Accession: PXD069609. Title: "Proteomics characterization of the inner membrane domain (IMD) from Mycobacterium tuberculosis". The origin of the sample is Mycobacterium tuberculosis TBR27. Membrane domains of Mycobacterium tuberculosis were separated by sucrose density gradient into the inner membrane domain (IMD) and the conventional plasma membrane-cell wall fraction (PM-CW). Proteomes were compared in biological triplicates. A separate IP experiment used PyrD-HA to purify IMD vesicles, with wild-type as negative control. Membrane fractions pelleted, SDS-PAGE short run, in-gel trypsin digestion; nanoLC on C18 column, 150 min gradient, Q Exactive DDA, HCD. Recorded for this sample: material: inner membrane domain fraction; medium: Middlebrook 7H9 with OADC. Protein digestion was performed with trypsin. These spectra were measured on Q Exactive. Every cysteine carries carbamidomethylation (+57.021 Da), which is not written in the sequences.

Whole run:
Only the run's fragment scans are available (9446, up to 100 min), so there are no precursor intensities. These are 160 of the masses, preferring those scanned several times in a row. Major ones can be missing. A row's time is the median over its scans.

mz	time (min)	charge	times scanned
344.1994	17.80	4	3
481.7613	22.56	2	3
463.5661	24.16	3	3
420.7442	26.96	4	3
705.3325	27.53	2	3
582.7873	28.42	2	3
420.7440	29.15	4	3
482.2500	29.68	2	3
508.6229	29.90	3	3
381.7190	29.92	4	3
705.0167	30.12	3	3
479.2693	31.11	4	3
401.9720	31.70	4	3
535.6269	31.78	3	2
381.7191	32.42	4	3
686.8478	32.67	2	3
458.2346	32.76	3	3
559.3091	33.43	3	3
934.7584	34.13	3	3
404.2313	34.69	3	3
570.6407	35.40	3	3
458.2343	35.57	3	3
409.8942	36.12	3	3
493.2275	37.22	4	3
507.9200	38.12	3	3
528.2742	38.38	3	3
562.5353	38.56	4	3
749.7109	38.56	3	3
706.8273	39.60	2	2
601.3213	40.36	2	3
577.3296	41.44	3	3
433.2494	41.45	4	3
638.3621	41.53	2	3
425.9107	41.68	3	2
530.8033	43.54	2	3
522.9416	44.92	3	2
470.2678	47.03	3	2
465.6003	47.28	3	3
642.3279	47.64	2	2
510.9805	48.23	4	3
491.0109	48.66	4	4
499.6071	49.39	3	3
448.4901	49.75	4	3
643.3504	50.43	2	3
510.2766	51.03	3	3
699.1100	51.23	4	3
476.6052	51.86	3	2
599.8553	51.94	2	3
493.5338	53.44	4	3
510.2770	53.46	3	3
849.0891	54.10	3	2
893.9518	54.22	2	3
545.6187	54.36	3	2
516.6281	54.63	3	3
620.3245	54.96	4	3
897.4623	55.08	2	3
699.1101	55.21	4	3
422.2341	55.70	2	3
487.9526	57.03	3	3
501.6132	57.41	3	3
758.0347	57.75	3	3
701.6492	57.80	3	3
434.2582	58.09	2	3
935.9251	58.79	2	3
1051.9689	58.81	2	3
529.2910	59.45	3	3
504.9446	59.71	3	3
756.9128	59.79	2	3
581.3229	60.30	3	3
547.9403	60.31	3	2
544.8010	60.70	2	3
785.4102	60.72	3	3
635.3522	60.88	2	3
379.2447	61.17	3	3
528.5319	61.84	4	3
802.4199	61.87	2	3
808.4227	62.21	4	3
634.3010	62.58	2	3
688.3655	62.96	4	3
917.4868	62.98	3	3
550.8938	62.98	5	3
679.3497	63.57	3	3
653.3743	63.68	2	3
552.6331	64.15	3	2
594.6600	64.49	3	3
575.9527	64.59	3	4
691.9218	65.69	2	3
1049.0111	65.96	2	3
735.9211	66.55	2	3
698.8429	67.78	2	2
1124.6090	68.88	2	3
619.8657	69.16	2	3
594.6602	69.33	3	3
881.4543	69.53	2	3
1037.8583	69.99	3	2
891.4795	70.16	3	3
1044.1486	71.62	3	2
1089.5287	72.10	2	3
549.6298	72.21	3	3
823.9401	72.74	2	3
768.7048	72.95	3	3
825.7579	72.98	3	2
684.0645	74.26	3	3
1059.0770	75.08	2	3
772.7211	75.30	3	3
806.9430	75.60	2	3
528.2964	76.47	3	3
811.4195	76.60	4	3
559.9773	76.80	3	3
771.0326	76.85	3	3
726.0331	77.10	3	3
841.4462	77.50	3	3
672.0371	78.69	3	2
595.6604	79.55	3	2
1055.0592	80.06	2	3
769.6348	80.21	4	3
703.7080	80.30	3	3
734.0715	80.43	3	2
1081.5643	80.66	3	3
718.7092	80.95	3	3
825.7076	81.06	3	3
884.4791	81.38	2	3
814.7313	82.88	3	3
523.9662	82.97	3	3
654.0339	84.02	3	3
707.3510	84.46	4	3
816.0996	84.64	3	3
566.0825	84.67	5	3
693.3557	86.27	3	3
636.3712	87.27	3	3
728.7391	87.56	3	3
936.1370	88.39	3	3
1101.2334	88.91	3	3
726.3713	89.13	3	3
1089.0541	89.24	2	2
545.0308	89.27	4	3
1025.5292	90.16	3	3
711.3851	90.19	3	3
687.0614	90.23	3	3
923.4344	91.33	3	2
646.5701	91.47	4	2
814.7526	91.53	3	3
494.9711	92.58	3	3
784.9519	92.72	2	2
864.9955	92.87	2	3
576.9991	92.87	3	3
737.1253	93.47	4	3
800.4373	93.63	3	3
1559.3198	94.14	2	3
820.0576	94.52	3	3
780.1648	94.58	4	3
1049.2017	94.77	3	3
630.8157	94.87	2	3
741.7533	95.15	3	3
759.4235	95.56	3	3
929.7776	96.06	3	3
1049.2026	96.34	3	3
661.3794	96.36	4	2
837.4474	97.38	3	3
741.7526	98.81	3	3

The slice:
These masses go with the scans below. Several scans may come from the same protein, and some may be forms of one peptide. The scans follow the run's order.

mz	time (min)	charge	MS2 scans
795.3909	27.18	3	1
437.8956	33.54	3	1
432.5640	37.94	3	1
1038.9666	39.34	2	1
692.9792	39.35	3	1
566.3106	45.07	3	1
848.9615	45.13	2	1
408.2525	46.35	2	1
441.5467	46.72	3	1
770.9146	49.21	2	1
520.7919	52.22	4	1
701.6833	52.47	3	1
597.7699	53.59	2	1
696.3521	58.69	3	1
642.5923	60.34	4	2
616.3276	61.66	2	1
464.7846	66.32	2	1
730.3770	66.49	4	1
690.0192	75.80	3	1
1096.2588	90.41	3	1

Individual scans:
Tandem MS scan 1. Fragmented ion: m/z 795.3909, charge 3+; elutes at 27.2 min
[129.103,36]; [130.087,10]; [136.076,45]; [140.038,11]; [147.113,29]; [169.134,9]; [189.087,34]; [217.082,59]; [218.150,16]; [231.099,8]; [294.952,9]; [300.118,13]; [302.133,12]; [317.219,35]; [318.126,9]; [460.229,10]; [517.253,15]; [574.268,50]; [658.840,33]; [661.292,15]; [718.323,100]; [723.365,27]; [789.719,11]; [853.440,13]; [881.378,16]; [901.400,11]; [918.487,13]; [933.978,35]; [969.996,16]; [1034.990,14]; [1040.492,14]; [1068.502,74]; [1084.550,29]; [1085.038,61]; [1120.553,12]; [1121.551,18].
Fragment matches: 147.113 y1 +K | 218.150 y2 +A | 317.219 y3 +V | 918.487 y8 | 517.253 y9^2 +D | 1120.553 y10 +S | 658.840 y12^2 +PV | 933.978 y17^2 | 1084.550 y20^2 +TEA | 723.365 y20^3 | 217.082 b2 +SE | 318.126 b3 +T | 1068.502 b10 | 129.103 y1-H2O | 130.087 y1-NH3 | 300.118 b3-H2O | 574.268 b11-H2O^2 | 189.087 a2 | 1040.492 a10 | 789.719 p-NH3^3 | 231.099 int ET | 302.133 int TEA | 1085.038 y20^2 isotope
Suggested sequence: SETEAPREPAPVSDEKQTDVAK
Match probability: 90%
Not ruled out: n/a

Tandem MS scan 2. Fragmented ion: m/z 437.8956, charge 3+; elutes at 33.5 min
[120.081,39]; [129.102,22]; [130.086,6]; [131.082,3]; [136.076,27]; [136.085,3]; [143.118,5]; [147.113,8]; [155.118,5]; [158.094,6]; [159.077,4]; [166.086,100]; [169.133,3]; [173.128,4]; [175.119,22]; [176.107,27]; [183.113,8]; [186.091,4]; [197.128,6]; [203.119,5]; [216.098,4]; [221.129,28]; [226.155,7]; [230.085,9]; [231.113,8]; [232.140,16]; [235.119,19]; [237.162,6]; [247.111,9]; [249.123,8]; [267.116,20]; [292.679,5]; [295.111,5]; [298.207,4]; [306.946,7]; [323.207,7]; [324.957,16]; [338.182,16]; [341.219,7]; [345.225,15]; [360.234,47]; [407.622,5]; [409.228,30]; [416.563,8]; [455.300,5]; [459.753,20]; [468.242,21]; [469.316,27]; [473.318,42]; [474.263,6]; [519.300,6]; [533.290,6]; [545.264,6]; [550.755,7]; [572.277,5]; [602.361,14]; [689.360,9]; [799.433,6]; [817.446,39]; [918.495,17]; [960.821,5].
Fragment matches: 147.113 y1 +K | 360.234 y3 +GR | 473.318 y4 +I | 237.162 y4^2 | 602.361 y5 +E | 817.446 y8 +GGT | 409.228 y8^2 | 918.495 y9 +T | 459.753 y9^2 | 533.290 y10^2 +F | 247.111 b2 +VM[Oxidation] | 129.102 y1-H2O | 130.086 y1-NH3 | 455.300 y4-H2O | 292.679 y5-H2O^2 | 799.433 y8-H2O | 183.113 b2-CH4SO | 545.264 b6-CH4SO | 416.563 p-CH4SO^3 | 216.098 int TGG | 120.081 imm F
Suggested sequence: VM[Oxidation]FTGGTEIGRK
Match probability: 99%
Not ruled out: n/a

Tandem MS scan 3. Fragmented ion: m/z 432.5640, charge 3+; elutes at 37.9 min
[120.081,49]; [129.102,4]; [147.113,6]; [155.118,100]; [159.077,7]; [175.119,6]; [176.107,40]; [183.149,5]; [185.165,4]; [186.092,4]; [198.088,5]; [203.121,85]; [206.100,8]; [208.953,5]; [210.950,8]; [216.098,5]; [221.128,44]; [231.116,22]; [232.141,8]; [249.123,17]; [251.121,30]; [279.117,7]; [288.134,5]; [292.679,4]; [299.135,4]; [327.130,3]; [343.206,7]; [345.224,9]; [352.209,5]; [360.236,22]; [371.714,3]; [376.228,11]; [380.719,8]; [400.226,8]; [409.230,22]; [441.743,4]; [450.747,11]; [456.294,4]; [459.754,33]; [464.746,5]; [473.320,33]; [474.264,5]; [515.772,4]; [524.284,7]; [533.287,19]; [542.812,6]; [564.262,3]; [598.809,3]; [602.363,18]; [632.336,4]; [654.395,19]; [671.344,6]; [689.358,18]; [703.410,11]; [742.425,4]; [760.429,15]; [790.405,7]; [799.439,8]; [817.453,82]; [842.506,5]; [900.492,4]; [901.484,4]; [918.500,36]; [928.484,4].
Against scan 2, the neutral mass is about 15.99 Da lighter. Shared peaks include that scan's y3, y4, y5, y8, y8^2, y9, y9^2 and y10^2. Shifted by that mass: scan 2's b2 to 231.116.
Fragment matches: 147.113 y1 +K | 360.236 y3 +GR | 473.320 y4 +I | 602.363 y5 +E | 703.410 y6 +T | 352.209 y6^2 | 760.429 y7 +G | 380.719 y7^2 | 817.453 y8 +G | 409.230 y8^2 | 918.500 y9 +T | 459.754 y9^2 | 533.287 y10^2 +F | 598.809 y11^2 +M | 231.116 b2 +VM | 129.102 y1-H2O | 343.206 y3-NH3 | 456.294 y4-NH3 | 292.679 y5-H2O^2 | 742.425 y7-H2O | 371.714 y7-H2O^2 | 799.439 y8-H2O | 400.226 y8-H2O^2 | 900.492 y9-H2O | 450.747 y9-H2O^2 | 524.284 y10-H2O^2 | 203.121 a2 | 159.077 int TG | 198.088 int TGG-H2O | 216.098 int TGG | 221.128 int FT-CO | 249.123 int FT | 251.121 int MF-CO | 279.117 int MF | 120.081 imm F | 901.484 y9-H2O isotope
Suggested sequence: VMFTGGTEIGRK
Match probability: 99%
Not ruled out: n/a

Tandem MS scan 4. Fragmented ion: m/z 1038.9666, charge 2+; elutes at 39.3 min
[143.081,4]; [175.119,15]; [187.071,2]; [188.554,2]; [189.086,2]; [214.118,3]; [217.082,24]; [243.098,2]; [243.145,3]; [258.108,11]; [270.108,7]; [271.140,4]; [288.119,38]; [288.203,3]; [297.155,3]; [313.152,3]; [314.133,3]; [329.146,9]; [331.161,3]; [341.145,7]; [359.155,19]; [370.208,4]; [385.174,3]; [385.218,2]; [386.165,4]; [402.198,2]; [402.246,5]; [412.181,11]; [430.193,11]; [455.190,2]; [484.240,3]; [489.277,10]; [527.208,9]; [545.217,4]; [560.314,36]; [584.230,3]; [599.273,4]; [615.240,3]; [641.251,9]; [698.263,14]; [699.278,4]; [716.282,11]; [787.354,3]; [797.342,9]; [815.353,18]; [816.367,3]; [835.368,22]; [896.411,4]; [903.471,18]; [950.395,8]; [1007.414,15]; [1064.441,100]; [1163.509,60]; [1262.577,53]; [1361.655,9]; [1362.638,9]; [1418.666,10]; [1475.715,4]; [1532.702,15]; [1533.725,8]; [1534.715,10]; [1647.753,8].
Fragment matches: 175.119 y1 +R | 288.203 y2 +L | 402.246 y3 +N | 489.277 y4 +S | 560.314 y5 +A | 835.368 y7 +CD | 950.395 y8 +D | 1007.414 y9 +G | 1064.441 y10 +G | 1163.509 y11 +V | 1262.577 y12 +V | 1361.655 y13 +V | 1418.666 y14 +G | 1532.702 y16 +GG | 1647.753 y17 +D | 217.082 b2 +TD | 288.119 b3 +A | 359.155 b4 +A | 430.193 b5 +A | 545.217 b6 +D | 716.282 b9 +GGG | 815.353 b10 +V | 385.218 y3-NH3 | 270.108 b3-H2O | 341.145 b4-H2O | 412.181 b5-H2O | 527.208 b6-H2O | 584.230 b7-H2O | 641.251 b8-H2O | 797.342 b10-H2O | 896.411 b11-H2O | 189.086 a2 | 331.161 a4 | 402.198 a5 | 787.354 a10 | 143.081 int AA | 187.071 int DA | 214.118 int AAA | 258.108 int DAA | 271.140 int GGGV | 329.146 int DAAA | 816.367 b10 isotope | 1362.638 y13 isotope | 1533.725 y16 isotope | 1534.715 y16 2nd isotope
Suggested sequence: TDAAADGGGVVVGGDCDASNLR
Match probability: 99%
Not ruled out: n/a

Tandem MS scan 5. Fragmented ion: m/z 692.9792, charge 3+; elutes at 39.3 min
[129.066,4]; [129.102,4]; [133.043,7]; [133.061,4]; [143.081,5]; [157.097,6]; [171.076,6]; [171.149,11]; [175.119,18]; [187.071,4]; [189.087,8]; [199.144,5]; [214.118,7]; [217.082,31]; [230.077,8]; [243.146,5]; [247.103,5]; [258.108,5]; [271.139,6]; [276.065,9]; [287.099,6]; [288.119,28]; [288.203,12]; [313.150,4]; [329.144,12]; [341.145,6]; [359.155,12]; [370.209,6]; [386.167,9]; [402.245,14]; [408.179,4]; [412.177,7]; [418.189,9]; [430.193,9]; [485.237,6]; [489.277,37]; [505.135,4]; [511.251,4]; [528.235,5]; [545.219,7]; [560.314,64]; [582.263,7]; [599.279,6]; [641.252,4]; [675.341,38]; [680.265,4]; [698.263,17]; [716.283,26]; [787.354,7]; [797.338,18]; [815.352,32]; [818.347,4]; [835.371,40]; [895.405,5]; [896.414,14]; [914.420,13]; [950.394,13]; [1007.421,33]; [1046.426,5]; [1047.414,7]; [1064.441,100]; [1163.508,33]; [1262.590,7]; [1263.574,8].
The same neutral mass as scan 4, in a different charge state and at about the same time. Shared peaks include scan 4's y3, y4, y5, y7, y8, y9, y10 and y11.
Fragment matches: 175.119 y1 +R | 288.203 y2 +L | 402.245 y3 +N | 489.277 y4 +S | 560.314 y5 +A | 675.341 y6 +D | 835.371 y7 +C | 418.189 y7^2 | 950.394 y8 +D | 1007.421 y9 +G | 1064.441 y10 +G | 1163.508 y11 +V | 582.263 y11^2 | 895.405 y19^2 | 217.082 b2 +TD | 288.119 b3 +A | 359.155 b4 +A | 430.193 b5 +A | 545.219 b6 +D | 716.283 b9 +GGG | 815.352 b10 +V | 914.420 b11 +V | 818.347 y7-NH3 | 1046.426 y10-H2O | 1047.414 y10-NH3 | 341.145 b4-H2O | 641.252 b8-H2O | 797.338 b10-H2O | 896.414 b11-H2O | 189.087 a2 | 787.354 a10 | 129.102 int GV-CO | 143.081 int AA | 157.097 int GV | 171.149 int VV-CO | 187.071 int DA | 199.144 int VV | 214.118 int AAA | 230.077 int DGG | 258.108 int DAA | 271.139 int GGGV | 276.065 int DC | 287.099 int DGGG | 329.144 int DAAA | 133.043 imm C(cam)
Suggested sequence: TDAAADGGGVVVGGDCDASNLR
Match probability: 99%
Not ruled out: n/a

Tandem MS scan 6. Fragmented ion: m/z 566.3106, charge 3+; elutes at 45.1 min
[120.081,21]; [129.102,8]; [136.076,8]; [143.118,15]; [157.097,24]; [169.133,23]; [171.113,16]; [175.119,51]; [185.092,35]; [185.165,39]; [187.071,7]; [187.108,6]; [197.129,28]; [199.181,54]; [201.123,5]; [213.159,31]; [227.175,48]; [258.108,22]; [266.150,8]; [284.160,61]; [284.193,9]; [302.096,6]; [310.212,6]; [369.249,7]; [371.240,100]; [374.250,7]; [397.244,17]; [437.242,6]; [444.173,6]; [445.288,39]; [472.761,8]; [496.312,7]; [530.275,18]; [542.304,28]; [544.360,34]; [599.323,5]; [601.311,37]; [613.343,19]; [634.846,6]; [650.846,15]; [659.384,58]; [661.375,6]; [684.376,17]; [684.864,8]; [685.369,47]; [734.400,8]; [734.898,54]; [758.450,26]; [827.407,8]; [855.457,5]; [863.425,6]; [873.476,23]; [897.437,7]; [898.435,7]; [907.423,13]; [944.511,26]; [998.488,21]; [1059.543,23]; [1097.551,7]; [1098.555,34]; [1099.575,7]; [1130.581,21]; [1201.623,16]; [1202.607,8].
Fragment matches: 175.119 y1 +R | 374.250 y3 +AK | 445.288 y4 +A | 544.360 y5 +V | 659.384 y6 +D | 758.450 y7 +V | 873.476 y8 +D | 437.242 y8^2 | 944.511 y9 +A | 472.761 y9^2 | 1059.543 y10 +D | 530.275 y10^2 | 1130.581 y11 +A | 1201.623 y12 +A | 601.311 y12^2 | 650.846 y13^2 +V | 185.092 b2 +SP | 284.160 b3 +V | 397.244 b4 +I | 496.312 b5 +V | 266.150 b3-H2O | 157.097 a2 | 369.249 a4 | 143.118 int VA-CO | 169.133 int PV-CO | 171.113 int VA | 185.165 int VI-CO | 187.071 int AD | 197.129 int PV | 213.159 int VI | 258.108 int AAD | 284.193 int IVA | 302.096 int DAD | 310.212 int PVI | 1202.607 y12 isotope
Suggested sequence: SPVIVAADADVDVAAKR
Match probability: 99%
Not ruled out: n/a

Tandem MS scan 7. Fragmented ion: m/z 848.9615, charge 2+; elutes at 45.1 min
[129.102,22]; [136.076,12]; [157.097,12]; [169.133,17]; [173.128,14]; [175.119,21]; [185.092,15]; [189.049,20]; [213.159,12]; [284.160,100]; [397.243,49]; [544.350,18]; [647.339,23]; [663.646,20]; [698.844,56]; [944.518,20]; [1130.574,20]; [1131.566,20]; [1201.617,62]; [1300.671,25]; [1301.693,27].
The same neutral mass as scan 6, at another charge and at about the same time. Recurring here: that scan's b2, b3, b4, y1, y5, y9, y11 and y12.
Fragment matches: 175.119 y1 +R | 544.350 y5 | 944.518 y9 | 1130.574 y11 +AD | 1201.617 y12 +A | 1300.671 y13 +V | 185.092 b2 +SP | 284.160 b3 +V | 397.243 b4 +I | 157.097 a2 | 213.159 int VI | 1131.566 y11 isotope | 1301.693 y13 isotope
Suggested sequence: SPVIVAADADVDVAAKR
Match probability: 99%
Not ruled out: n/a

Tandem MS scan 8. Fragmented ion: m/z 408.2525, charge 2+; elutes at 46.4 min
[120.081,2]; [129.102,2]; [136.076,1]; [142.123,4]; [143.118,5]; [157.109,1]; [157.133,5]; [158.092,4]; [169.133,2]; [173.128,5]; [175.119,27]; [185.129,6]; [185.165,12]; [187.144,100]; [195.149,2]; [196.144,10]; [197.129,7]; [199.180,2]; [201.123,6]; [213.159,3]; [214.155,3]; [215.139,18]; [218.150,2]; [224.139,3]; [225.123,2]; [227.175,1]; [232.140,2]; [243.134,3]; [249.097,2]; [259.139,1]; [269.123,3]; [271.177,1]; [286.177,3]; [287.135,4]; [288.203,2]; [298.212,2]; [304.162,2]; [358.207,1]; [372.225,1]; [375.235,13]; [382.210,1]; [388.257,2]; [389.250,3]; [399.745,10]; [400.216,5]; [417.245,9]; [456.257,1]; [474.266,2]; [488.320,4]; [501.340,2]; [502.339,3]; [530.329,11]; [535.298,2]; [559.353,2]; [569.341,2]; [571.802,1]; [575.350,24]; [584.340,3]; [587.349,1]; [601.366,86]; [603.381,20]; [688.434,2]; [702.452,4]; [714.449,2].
Fragment matches: 175.119 y1 +R | 304.162 y2 +E | 417.245 y3 +L | 530.329 y4 +L | 601.366 y5 +A | 714.449 y6 +I | 215.139 b2 +TI | 286.177 b3 +A | 157.109 y1-H2O | 158.092 y1-NH3 | 287.135 y2-NH3 | 400.216 y3-NH3 | 584.340 y5-NH3 | 197.129 b2-H2O | 187.144 a2 | 157.133 int IA-CO | 185.129 int IA | 199.180 int LL-CO | 225.123 int LE-H2O | 227.175 int LL | 243.134 int LE | 298.212 int IAL
Suggested sequence: TIALLER
Match probability: 99%
Not ruled out: n/a

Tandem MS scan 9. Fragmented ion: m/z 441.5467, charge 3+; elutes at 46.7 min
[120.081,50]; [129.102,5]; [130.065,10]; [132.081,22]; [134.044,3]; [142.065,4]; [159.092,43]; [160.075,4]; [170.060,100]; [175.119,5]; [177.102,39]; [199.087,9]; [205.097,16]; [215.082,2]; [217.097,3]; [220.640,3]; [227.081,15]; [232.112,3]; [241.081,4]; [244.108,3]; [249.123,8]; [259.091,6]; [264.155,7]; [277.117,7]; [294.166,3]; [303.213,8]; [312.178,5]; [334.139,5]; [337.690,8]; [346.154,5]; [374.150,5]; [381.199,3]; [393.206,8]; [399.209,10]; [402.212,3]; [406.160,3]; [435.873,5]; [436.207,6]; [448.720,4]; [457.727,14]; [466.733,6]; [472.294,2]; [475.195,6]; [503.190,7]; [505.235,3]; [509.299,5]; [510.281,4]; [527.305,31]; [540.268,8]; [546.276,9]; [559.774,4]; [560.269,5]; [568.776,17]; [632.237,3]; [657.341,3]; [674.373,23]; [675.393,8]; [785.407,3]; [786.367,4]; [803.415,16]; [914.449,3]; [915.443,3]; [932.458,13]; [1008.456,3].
Fragment matches: 303.213 y2 +RK | 220.640 y3^2 +H | 527.305 y4 +S | 264.155 y4^2 | 674.373 y5 +F | 337.690 y5^2 | 803.415 y6 +E | 402.212 y6^2 | 932.458 y7 +E | 466.733 y7^2 | 540.268 y8^2 +F | 568.776 y9^2 +G | 244.108 b2 +WG | 129.102 y1-H2O | 509.299 y4-H2O | 510.281 y4-NH3 | 657.341 y5-NH3 | 785.407 y6-H2O | 393.206 y6-H2O^2 | 914.449 y7-H2O | 457.727 y7-H2O^2 | 559.774 y9-H2O^2 | 560.269 y9-NH3^2 | 435.873 p-NH3^3 | 177.102 int GF-CO | 205.097 int GF | 241.081 int EE-H2O | 249.123 int FE-CO | 259.091 int EE | 277.117 int FE | 294.166 int HR | 334.139 int GFE | 381.199 int SHR | 406.160 int FEE | 120.081 imm F | 159.092 imm W | 436.207 p-NH3^3 isotope | 915.443 y7-H2O isotope
Suggested sequence: WGFEEFSHRK
Match probability: 99%
Not ruled out: n/a

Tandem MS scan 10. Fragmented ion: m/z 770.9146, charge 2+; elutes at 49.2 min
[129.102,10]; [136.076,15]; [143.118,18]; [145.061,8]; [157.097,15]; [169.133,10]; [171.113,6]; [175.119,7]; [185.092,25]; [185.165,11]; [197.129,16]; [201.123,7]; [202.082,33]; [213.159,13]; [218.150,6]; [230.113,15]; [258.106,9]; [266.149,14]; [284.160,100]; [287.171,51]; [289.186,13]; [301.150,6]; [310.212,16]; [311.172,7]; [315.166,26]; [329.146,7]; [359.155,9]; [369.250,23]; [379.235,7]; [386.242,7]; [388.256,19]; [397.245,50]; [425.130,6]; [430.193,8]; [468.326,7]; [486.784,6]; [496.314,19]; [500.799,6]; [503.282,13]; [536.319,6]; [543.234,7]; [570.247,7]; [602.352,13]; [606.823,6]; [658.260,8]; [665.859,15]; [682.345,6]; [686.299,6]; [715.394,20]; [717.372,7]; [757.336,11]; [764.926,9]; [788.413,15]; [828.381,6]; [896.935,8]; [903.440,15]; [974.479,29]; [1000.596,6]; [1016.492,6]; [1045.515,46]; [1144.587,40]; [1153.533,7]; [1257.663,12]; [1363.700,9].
Against scan 7, the neutral mass is about 156.09 Da lighter. Shared peaks include that scan's b2, b3 and b4. Shifted by that mass: that scan's y5 to 388.256 (y4 here), y9 to 788.413 (y8 here), y11 to 974.479 (y10 here), y12 to 1045.515 (y11 here), y13 to 1144.587 (y12 here).
Fragment matches: 218.150 y2 +AK | 289.186 y3 +A | 388.256 y4 +V | 503.282 y5 +D | 602.352 y6 +V | 717.372 y7 +D | 788.413 y8 +A | 903.440 y9 +D | 974.479 y10 +A | 1045.515 y11 +A | 1144.587 y12 +V | 1257.663 y13 +I | 185.092 b2 +SP | 284.160 b3 +V | 397.245 b4 +I | 496.314 b5 +V | 129.102 y1-H2O | 201.123 y2-NH3 | 266.149 b3-H2O | 379.235 b4-H2O | 157.097 a2 | 369.250 a4 | 143.118 int VA-CO | 169.133 int PV-CO | 171.113 int VA | 185.165 int VI-CO | 197.129 int PV | 213.159 int VI | 258.106 int AAD | 310.212 int PVI | 329.146 int AADA
Suggested sequence: SPVIVAADADVDVAAK
Match probability: 99%
Not ruled out: n/a

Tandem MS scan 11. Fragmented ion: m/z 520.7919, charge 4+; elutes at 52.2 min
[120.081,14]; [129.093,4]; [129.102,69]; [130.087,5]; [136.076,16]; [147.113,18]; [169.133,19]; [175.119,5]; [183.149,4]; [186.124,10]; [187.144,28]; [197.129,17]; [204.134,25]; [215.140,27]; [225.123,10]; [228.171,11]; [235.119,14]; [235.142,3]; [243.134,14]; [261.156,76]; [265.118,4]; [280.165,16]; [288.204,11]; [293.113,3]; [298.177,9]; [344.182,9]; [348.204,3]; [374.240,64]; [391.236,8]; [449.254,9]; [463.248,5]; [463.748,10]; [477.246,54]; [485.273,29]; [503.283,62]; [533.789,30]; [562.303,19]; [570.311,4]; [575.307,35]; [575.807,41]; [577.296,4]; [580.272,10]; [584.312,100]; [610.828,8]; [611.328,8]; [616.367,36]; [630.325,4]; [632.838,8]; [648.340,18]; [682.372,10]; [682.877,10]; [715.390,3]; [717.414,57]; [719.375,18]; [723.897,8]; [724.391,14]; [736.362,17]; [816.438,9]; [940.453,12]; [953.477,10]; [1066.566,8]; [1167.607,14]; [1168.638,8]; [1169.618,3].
Fragment matches: 147.113 y1 +K | 204.134 y2 +G | 261.156 y3 +G | 374.240 y4 +L | 503.283 y5 +E | 616.367 y6 +L | 717.414 y7 +T | 228.171 b2 +KV | 391.236 b3 +Y | 577.296 b5 +EG | 648.340 b6 +A | 719.375 b7 +A | 953.477 b9 +PH | 477.246 b9^2 | 1066.566 b10 +L | 533.789 b10^2 | 1167.607 b11 +T | 584.312 b11^2 | 632.838 b12^2 +P | 682.372 b13^2 +V | 129.102 y1-H2O | 130.087 y1-NH3 | 186.124 y2-H2O | 485.273 y5-H2O | 630.325 b6-H2O | 575.307 b11-H2O^2 | 723.897 b14-H2O^2 | 169.133 int PV-CO | 187.144 int LT-CO | 197.129 int PV | 215.140 int LT | 225.123 int LE-H2O | 235.119 int PH | 243.134 int LE | 265.118 int YE-CO | 280.165 int TPV-H2O | 293.113 int YE | 298.177 int TPV | 344.182 int TLE | 348.204 int PHL | 449.254 int PHLT | 136.076 imm Y | 575.807 b11-H2O^2 isotope | 682.877 b13^2 isotope
Suggested sequence: KVYEGAAPHLTPVTLELGGK
Match probability: 99%
Not ruled out: n/a

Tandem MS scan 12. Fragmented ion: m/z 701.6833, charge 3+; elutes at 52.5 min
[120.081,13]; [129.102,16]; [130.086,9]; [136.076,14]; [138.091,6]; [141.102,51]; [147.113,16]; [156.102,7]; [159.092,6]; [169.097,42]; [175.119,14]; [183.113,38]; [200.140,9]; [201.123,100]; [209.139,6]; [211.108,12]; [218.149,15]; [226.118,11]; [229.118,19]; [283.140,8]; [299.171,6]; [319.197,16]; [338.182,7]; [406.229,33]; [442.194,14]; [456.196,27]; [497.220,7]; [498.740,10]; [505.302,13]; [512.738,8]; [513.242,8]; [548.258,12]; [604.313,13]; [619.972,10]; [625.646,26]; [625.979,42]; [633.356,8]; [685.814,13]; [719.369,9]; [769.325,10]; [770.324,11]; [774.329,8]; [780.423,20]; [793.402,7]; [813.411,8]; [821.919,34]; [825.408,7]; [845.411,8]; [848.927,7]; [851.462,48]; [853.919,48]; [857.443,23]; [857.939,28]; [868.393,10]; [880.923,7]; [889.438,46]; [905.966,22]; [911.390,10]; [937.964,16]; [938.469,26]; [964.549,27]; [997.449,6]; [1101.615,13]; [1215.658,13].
Fragment matches: 147.113 y1 +K | 218.149 y2 +A | 319.197 y3 +T | 406.229 y4 +S | 505.302 y5 +V | 633.356 y6 +Q | 780.423 y7 +F | 851.462 y8 +A | 964.549 y9 +L | 1215.658 y11 +NH | 825.408 y15^2 | 853.919 y16^2 +G | 889.438 y17^2 +A | 937.964 y18^2 +P | 625.646 y18^3 | 229.118 b2 +EV | 129.102 y1-H2O | 130.086 y1-NH3 | 200.140 y2-H2O | 793.402 y15-CH4SO^2 | 821.919 y16-CH4SO^2 | 845.411 y16-NH3^2 | 857.443 y17-CH4SO^2 | 880.923 y17-NH3^2 | 905.966 y18-CH4SO^2 | 211.108 b2-H2O | 201.123 a2 | 141.102 int PA-CO | 169.097 int PA | 226.118 int PAG | 283.140 int PAGG | 120.081 imm F | 625.979 y18^3 isotope | 857.939 y17-CH4SO^2 isotope | 938.469 y18^2 isotope
Suggested sequence: EVPAGGM[Oxidation]MVNHLAFQVSTAK
Match probability: 55%
Not ruled out: EVPAGGMM[Oxidation]VNHLAFQVSTAK (45%)
The doubt is over which residue is modified.

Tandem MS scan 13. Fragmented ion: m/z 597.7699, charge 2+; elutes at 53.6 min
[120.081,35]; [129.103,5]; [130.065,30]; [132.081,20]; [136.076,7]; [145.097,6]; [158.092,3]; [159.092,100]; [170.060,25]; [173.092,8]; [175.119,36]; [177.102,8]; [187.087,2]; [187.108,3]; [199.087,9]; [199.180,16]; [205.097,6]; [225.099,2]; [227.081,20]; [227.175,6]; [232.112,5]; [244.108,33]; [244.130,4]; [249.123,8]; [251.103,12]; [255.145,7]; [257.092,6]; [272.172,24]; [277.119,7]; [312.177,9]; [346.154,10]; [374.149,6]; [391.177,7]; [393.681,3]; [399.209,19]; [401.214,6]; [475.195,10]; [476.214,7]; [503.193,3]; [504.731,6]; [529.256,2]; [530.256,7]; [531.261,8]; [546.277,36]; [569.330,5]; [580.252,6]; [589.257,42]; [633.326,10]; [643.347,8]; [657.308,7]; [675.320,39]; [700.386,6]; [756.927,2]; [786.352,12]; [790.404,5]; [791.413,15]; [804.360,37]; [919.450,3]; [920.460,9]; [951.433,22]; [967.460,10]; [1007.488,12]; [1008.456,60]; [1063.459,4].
Against scan 9, the neutral mass is about 128.09 Da lighter. Shared peaks include that scan's b2. Shifted by that mass: scan 9's y2 to 175.119 (y1 here), y4 to 399.209 (y3 here), y5 to 546.277 (y4 here), y6 to 675.320 (y5 here), y7 to 804.360 (y6 here).
Fragment matches: 175.119 y1 +R | 312.177 y2 +H | 399.209 y3 +S | 546.277 y4 +F | 675.320 y5 +E | 804.360 y6 +E | 951.433 y7 +F | 476.214 y7^2 | 1008.456 y8 +G | 504.731 y8^2 | 244.108 b2 +WG | 391.177 b3 +F | 158.092 y1-NH3 | 529.256 y4-NH3 | 657.308 y5-H2O | 786.352 y6-H2O | 393.681 y6-H2O^2 | 589.257 p-NH3^2 | 177.102 int GF-CO | 205.097 int GF | 225.099 int SH | 249.123 int FE-CO | 277.119 int FE | 120.081 imm F | 159.092 imm W
Suggested sequence: WGFEEFSHR
Match probability: 99%
Not ruled out: n/a
Likely interfering peptide: WSEFLEEPR, charge 2, m/z 596.78; its peaks: 272.172 y2 | 401.214 y3 | 530.256 y4 | 643.347 y5 | 790.404 y6 | 919.450 y7

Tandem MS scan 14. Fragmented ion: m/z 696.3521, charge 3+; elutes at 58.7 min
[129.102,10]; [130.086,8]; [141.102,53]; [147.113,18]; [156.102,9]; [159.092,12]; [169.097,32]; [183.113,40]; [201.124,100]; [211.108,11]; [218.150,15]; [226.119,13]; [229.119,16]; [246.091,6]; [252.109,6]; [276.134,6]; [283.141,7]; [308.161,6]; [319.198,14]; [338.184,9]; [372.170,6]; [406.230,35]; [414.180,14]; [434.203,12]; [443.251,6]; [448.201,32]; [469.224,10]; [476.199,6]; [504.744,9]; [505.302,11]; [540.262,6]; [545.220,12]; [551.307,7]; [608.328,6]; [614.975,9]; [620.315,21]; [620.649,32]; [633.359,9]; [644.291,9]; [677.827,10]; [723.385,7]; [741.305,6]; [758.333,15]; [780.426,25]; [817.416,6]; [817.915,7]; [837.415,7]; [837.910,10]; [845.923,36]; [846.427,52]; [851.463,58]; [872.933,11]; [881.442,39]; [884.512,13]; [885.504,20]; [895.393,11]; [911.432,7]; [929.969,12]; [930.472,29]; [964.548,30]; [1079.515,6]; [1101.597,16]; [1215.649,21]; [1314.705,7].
Fragment matches: 147.113 y1 +K | 218.150 y2 +A | 319.198 y3 +T | 406.230 y4 +S | 505.302 y5 +V | 633.359 y6 +Q | 780.426 y7 +F | 851.463 y8 +A | 964.548 y9 +L | 1101.597 y10 +H | 551.307 y10^2 | 1215.649 y11 +N | 608.328 y11^2 | 723.385 y13^2 +MV | 817.416 y15^2 +GM | 845.923 y16^2 +G | 881.442 y17^2 +A | 929.969 y18^2 +P | 620.315 y18^3 | 229.119 b2 +EV | 129.102 y1-H2O | 130.086 y1-NH3 | 837.415 y16-NH3^2 | 872.933 y17-NH3^2 | 211.108 b2-H2O | 308.161 b3-H2O | 201.124 a2 | 141.102 int PA-CO | 169.097 int PA | 226.119 int PAG | 246.091 int GGM | 252.109 int NH | 276.134 int FQ | 283.141 int PAGG | 414.180 int PAGGM | 476.199 int MMVN | 545.220 int PAGGMM | 620.649 y18^3 isotope | 817.915 y15^2 isotope | 837.910 y16-NH3^2 isotope | 846.427 y16^2 isotope
Suggested sequence: EVPAGGMMVNHLAFQVSTAK
Match probability: 99%
Not ruled out: n/a

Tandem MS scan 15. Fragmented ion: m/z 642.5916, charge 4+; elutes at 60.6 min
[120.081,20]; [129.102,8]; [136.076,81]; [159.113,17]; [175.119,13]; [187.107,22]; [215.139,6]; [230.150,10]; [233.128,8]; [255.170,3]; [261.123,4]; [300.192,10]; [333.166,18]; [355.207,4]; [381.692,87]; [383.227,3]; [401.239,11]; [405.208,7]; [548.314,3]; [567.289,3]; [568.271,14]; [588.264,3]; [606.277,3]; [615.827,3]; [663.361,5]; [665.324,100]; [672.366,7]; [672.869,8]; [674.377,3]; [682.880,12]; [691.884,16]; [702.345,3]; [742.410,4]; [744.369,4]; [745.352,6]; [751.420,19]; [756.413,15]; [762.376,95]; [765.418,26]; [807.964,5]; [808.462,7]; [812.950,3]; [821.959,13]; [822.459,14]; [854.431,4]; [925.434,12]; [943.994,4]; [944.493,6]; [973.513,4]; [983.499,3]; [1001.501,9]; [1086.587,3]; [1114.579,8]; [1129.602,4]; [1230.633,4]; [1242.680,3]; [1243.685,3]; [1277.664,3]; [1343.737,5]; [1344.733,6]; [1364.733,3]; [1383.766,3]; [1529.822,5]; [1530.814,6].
Fragment matches: 175.119 y1 +R | 405.208 y3 +TE | 568.271 y4 +Y | 665.324 y5 +P | 333.166 y5^2 | 762.376 y6 +P | 381.692 y6^2 | 925.434 y7 +Y | 187.107 b2 +SV | 300.192 b3 +L | 401.239 b4 +T | 548.314 b10^2 | 691.884 b13^2 +LSS | 1529.822 b14 +F | 765.418 b14^2 | 821.959 b15^2 +I | 744.369 y6-H2O | 745.352 y6-NH3 | 383.227 b4-H2O | 682.880 b13-H2O^2 | 756.413 b14-H2O^2 | 812.950 b15-H2O^2 | 159.113 a2 | 215.139 int LT | 230.150 int TK | 233.128 int YP-CO | 261.123 int YP | 355.207 int PTR | 567.289 int PTRPD | 588.264 int PPYTE | 120.081 imm F | 136.076 imm Y | 822.459 b15^2 isotope | 1530.814 b14 isotope
Suggested sequence: SVLTKPTRPDLSSFIYPPYTER
Match probability: 99%
Not ruled out: n/a

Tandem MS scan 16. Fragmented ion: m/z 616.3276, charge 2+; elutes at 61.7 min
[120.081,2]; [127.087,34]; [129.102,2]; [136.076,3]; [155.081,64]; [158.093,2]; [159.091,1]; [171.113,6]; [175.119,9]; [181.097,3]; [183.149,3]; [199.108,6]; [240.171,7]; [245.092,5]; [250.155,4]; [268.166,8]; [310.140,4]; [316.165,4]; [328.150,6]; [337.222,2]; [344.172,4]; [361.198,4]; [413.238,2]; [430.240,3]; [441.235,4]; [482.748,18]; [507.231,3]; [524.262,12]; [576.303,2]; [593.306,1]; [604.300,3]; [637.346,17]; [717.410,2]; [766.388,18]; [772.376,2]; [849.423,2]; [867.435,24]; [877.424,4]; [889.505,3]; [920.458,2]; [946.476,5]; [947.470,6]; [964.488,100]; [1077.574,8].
Fragment matches: 175.119 y1 +R | 361.198 y2 +W | 524.262 y3 +Y | 637.346 y4 +I | 766.388 y5 +E | 867.435 y6 +T | 964.488 y7 +P | 482.748 y7^2 | 1077.574 y8 +L | 155.081 b2 +GP | 268.166 b3 +L | 158.093 y1-NH3 | 344.172 y2-NH3 | 507.231 y3-NH3 | 849.423 y6-H2O | 946.476 y7-H2O | 947.470 y7-NH3 | 250.155 b3-H2O | 127.087 a2 | 240.171 a3 | 171.113 int PT-CO | 181.097 int PT-H2O | 199.108 int PT | 310.140 int PTE-H2O | 328.150 int PTE | 441.235 int LPTE | 604.300 int PTEIY | 136.076 imm Y | 159.091 imm W
Suggested sequence: GPLPTEIYWR
Match probability: 99%
Not ruled out: n/a

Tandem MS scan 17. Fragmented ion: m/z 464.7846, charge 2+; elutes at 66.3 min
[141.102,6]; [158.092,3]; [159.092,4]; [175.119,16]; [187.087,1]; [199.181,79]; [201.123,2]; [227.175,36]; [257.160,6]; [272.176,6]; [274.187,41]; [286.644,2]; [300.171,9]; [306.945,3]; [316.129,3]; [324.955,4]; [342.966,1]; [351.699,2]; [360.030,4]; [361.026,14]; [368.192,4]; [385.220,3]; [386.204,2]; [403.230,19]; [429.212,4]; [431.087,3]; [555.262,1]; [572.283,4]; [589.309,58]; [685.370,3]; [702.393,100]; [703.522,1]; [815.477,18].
Fragment matches: 175.119 y1 +R | 274.187 y2 +V | 403.230 y3 +E | 589.309 y4 +W | 702.393 y5 +L | 351.699 y5^2 | 815.477 y6 +L | 227.175 b2 +LL | 158.092 y1-NH3 | 257.160 y2-NH3 | 385.220 y3-H2O | 386.204 y3-NH3 | 572.283 y4-NH3 | 286.644 y4-NH3^2 | 685.370 y5-NH3 | 199.181 a2 | 272.176 int LW-CO | 300.171 int LW | 316.129 int WE | 429.212 int LWE | 159.092 imm W
Suggested sequence: LLLWEVR
Match probability: 99%
Not ruled out: n/a

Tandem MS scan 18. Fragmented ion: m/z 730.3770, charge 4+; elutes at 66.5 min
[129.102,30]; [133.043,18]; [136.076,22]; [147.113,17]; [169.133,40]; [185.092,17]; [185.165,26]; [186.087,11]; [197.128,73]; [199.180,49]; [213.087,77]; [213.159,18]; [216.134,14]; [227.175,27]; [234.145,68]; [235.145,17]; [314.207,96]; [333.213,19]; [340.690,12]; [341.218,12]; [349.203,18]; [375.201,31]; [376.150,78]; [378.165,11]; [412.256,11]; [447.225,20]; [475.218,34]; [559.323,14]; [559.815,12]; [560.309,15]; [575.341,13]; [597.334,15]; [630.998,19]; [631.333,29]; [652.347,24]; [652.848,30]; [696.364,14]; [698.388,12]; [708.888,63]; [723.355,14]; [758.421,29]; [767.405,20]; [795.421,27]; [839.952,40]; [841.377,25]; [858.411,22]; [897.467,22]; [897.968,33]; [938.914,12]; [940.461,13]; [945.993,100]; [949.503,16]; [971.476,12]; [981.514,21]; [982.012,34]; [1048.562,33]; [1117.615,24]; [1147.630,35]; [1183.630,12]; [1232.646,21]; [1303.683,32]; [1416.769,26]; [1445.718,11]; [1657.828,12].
Fragment matches: 147.113 y1 +K | 234.145 y2 +S | 333.213 y3 +V | 575.341 y5 +EL | 1117.615 y10 | 1232.646 y11 +D | 1303.683 y12 +A | 652.347 y12^2 | 1416.769 y13 +L | 708.888 y13^2 | 758.421 y14^2 +V | 839.952 y15^2 +Y | 560.309 y15^3 | 897.467 y16^2 +D | 945.993 y17^2 +P | 630.998 y17^3 | 981.514 y18^2 +A | 227.175 b2 +LL | 341.218 b3 +N | 412.256 b4 +A | 597.334 b6 +GQ | 698.388 b7 +T | 858.411 b8 +C | 129.102 y1-H2O | 216.134 y2-H2O | 940.461 b9-NH3 | 199.180 a2 | 185.092 int PD-CO | 185.165 int VL-CO | 186.087 int NA | 213.087 int PD | 213.159 int VL | 376.150 int PDY | 378.165 int DYV | 475.218 int PDYV | 133.043 imm C(cam) | 136.076 imm Y | 235.145 y2 isotope | 631.333 y17^3 isotope | 652.848 y12^2 isotope | 897.968 y16^2 isotope | 982.012 y18^2 isotope
Suggested sequence: LLNAGQTCVAPDYVLADATVRDELVSK
Match probability: 99%
Not ruled out: n/a

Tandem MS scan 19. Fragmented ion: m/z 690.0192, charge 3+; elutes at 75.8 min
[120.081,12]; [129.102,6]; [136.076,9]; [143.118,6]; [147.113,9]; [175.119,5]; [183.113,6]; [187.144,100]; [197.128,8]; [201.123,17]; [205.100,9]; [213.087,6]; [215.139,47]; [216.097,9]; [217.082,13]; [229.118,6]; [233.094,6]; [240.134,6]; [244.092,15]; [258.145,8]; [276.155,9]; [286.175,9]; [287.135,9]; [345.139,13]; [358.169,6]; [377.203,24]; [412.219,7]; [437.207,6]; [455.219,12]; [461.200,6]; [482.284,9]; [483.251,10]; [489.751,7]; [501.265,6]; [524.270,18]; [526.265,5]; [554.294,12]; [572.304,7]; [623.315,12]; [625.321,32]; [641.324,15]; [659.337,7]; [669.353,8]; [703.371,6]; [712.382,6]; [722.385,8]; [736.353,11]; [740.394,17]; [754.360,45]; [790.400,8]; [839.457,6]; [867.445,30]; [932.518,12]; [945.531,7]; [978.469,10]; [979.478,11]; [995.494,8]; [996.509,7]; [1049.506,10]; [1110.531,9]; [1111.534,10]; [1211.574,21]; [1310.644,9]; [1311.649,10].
Fragment matches: 147.113 y1 +K | 276.155 y2 +E | 377.203 y3 +T | 524.270 y4 +F | 625.321 y5 +T | 754.360 y6 +E | 867.445 y7 +I | 995.494 y8 +Q | 1110.531 y9 +D | 1211.574 y10 +T | 1310.644 y11 +V | 215.139 b2 +TL | 286.175 b3 +A | 501.265 b6 +SGA | 572.304 b7 +A | 659.337 b8 +S | 129.102 y1-H2O | 258.145 y2-H2O | 736.353 y6-H2O | 978.469 y8-NH3 | 197.128 b2-H2O | 412.219 b5-H2O | 483.251 b6-H2O | 554.294 b7-H2O | 641.324 b8-H2O | 740.394 b9-H2O | 839.457 b10-H2O | 187.144 a2 | 183.113 int VT-H2O | 201.123 int VT | 216.097 int ASG | 217.082 int TD | 244.092 int DQ | 287.135 int ASGA | 345.139 int TDQ | 120.081 imm F | 979.478 y8-NH3 isotope | 996.509 y8 isotope | 1111.534 y9 isotope | 1311.649 y11 isotope
Suggested sequence: TLASGAASVVTDQIETFTEK
Match probability: 99%
Not ruled out: n/a

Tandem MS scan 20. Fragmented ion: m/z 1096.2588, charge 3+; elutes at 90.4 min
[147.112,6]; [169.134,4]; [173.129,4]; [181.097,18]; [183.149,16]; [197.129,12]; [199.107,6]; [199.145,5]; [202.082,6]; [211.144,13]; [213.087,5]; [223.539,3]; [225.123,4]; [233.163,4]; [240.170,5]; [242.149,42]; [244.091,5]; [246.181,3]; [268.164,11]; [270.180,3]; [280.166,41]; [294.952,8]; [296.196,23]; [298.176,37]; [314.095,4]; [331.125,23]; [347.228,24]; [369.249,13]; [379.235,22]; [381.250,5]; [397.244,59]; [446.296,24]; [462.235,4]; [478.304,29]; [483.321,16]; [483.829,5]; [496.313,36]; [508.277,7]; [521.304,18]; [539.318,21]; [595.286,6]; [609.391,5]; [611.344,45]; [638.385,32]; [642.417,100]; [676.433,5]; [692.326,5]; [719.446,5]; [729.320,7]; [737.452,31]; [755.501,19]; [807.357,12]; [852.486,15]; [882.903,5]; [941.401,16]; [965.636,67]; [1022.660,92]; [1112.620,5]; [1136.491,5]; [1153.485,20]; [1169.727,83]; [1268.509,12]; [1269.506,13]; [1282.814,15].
Fragment matches: 147.112 y1 +K | 246.181 y2 +V | 347.228 y3 +T | 446.296 y4 +V | 642.417 y6 +PV | 755.501 y7 +L | 965.636 y9 +PI | 483.321 y9^2 | 1022.660 y10 +G | 1169.727 y11 +F | 1282.814 y12 +I | 242.149 b2 +IQ | 539.318 b5 +PTV | 638.385 b6 +V | 737.452 b7 +V | 852.486 b8 +D | 369.249 y7-H2O^2 | 225.123 b2-NH3 | 521.304 b5-H2O | 719.446 b7-H2O | 169.134 int PV-CO | 181.097 int PT-H2O | 183.149 int PL-CO | 197.129 int PV | 199.107 int PT | 199.145 int VV | 202.082 int SN | 211.144 int PL | 213.087 int DP | 244.091 int NE | 268.164 int GPL | 280.166 int PTV-H2O | 296.196 int PVV | 298.176 int PTV | 331.125 int SNE | 381.250 int GPIL | 397.244 int PTVV | 496.313 int PTVVV | 611.344 int PTVVVD | 483.829 y9^2 isotope
Suggested sequence: IQPTVVVDPDPDGPLMSNEIFGPILPVVTVK
Match probability: 99%
Not ruled out: n/a

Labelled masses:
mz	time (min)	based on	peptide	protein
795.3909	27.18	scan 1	SETEAPREPAPVSDEKQTDVAK	calB
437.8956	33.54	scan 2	VM[Oxidation]FTGGTEIGRK	calB
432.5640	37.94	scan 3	VMFTGGTEIGRK	calB
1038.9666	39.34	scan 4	TDAAADGGGVVVGGDCDASNLR	calB
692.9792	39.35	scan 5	TDAAADGGGVVVGGDCDASNLR	calB
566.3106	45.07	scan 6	SPVIVAADADVDVAAKR	calB
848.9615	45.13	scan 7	SPVIVAADADVDVAAKR	calB
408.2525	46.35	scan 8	TIALLER	mymA
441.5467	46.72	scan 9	WGFEEFSHRK	calB
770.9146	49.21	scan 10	SPVIVAADADVDVAAK	calB
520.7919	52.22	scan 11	KVYEGAAPHLTPVTLELGGK	calB
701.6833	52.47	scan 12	EVPAGGM[Oxidation]MVNHLAFQVSTAK (site uncertain)	calB
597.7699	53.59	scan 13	WGFEEFSHR	calB
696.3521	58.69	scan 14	EVPAGGMMVNHLAFQVSTAK	calB
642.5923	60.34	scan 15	SVLTKPTRPDLSSFIYPPYTER	calB
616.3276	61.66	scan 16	GPLPTEIYWR	Membrane protein (A0A2I7WD40)
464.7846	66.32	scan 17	LLLWEVR	mymA
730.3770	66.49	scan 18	LLNAGQTCVAPDYVLADATVRDELVSK	calB
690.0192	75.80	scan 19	TLASGAASVVTDQIETFTEK	mymA
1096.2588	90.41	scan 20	IQPTVVVDPDPDGPLMSNEIFGPILPVVTVK	calB

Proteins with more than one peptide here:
- Scans 1, 2, 3, 4, 5, 6, 7, 9, 10, 11, 12, 13, 14, 15, 18 and 20: 12 peptides of Aldehyde dehydrogenase (calB, A0A0U0QLZ5). These scans cover residues 29-50, 228-275, 281-307, 343-395, 429-448 and 466-497 of its 506 residues.
- Scans 8, 17 and 19: 3 peptides of Putative FAD-containing monooxygenase MymA (mymA, P9WNF7). These scans cover residues 31-37, 268-274 and 308-327 of its 495 residues.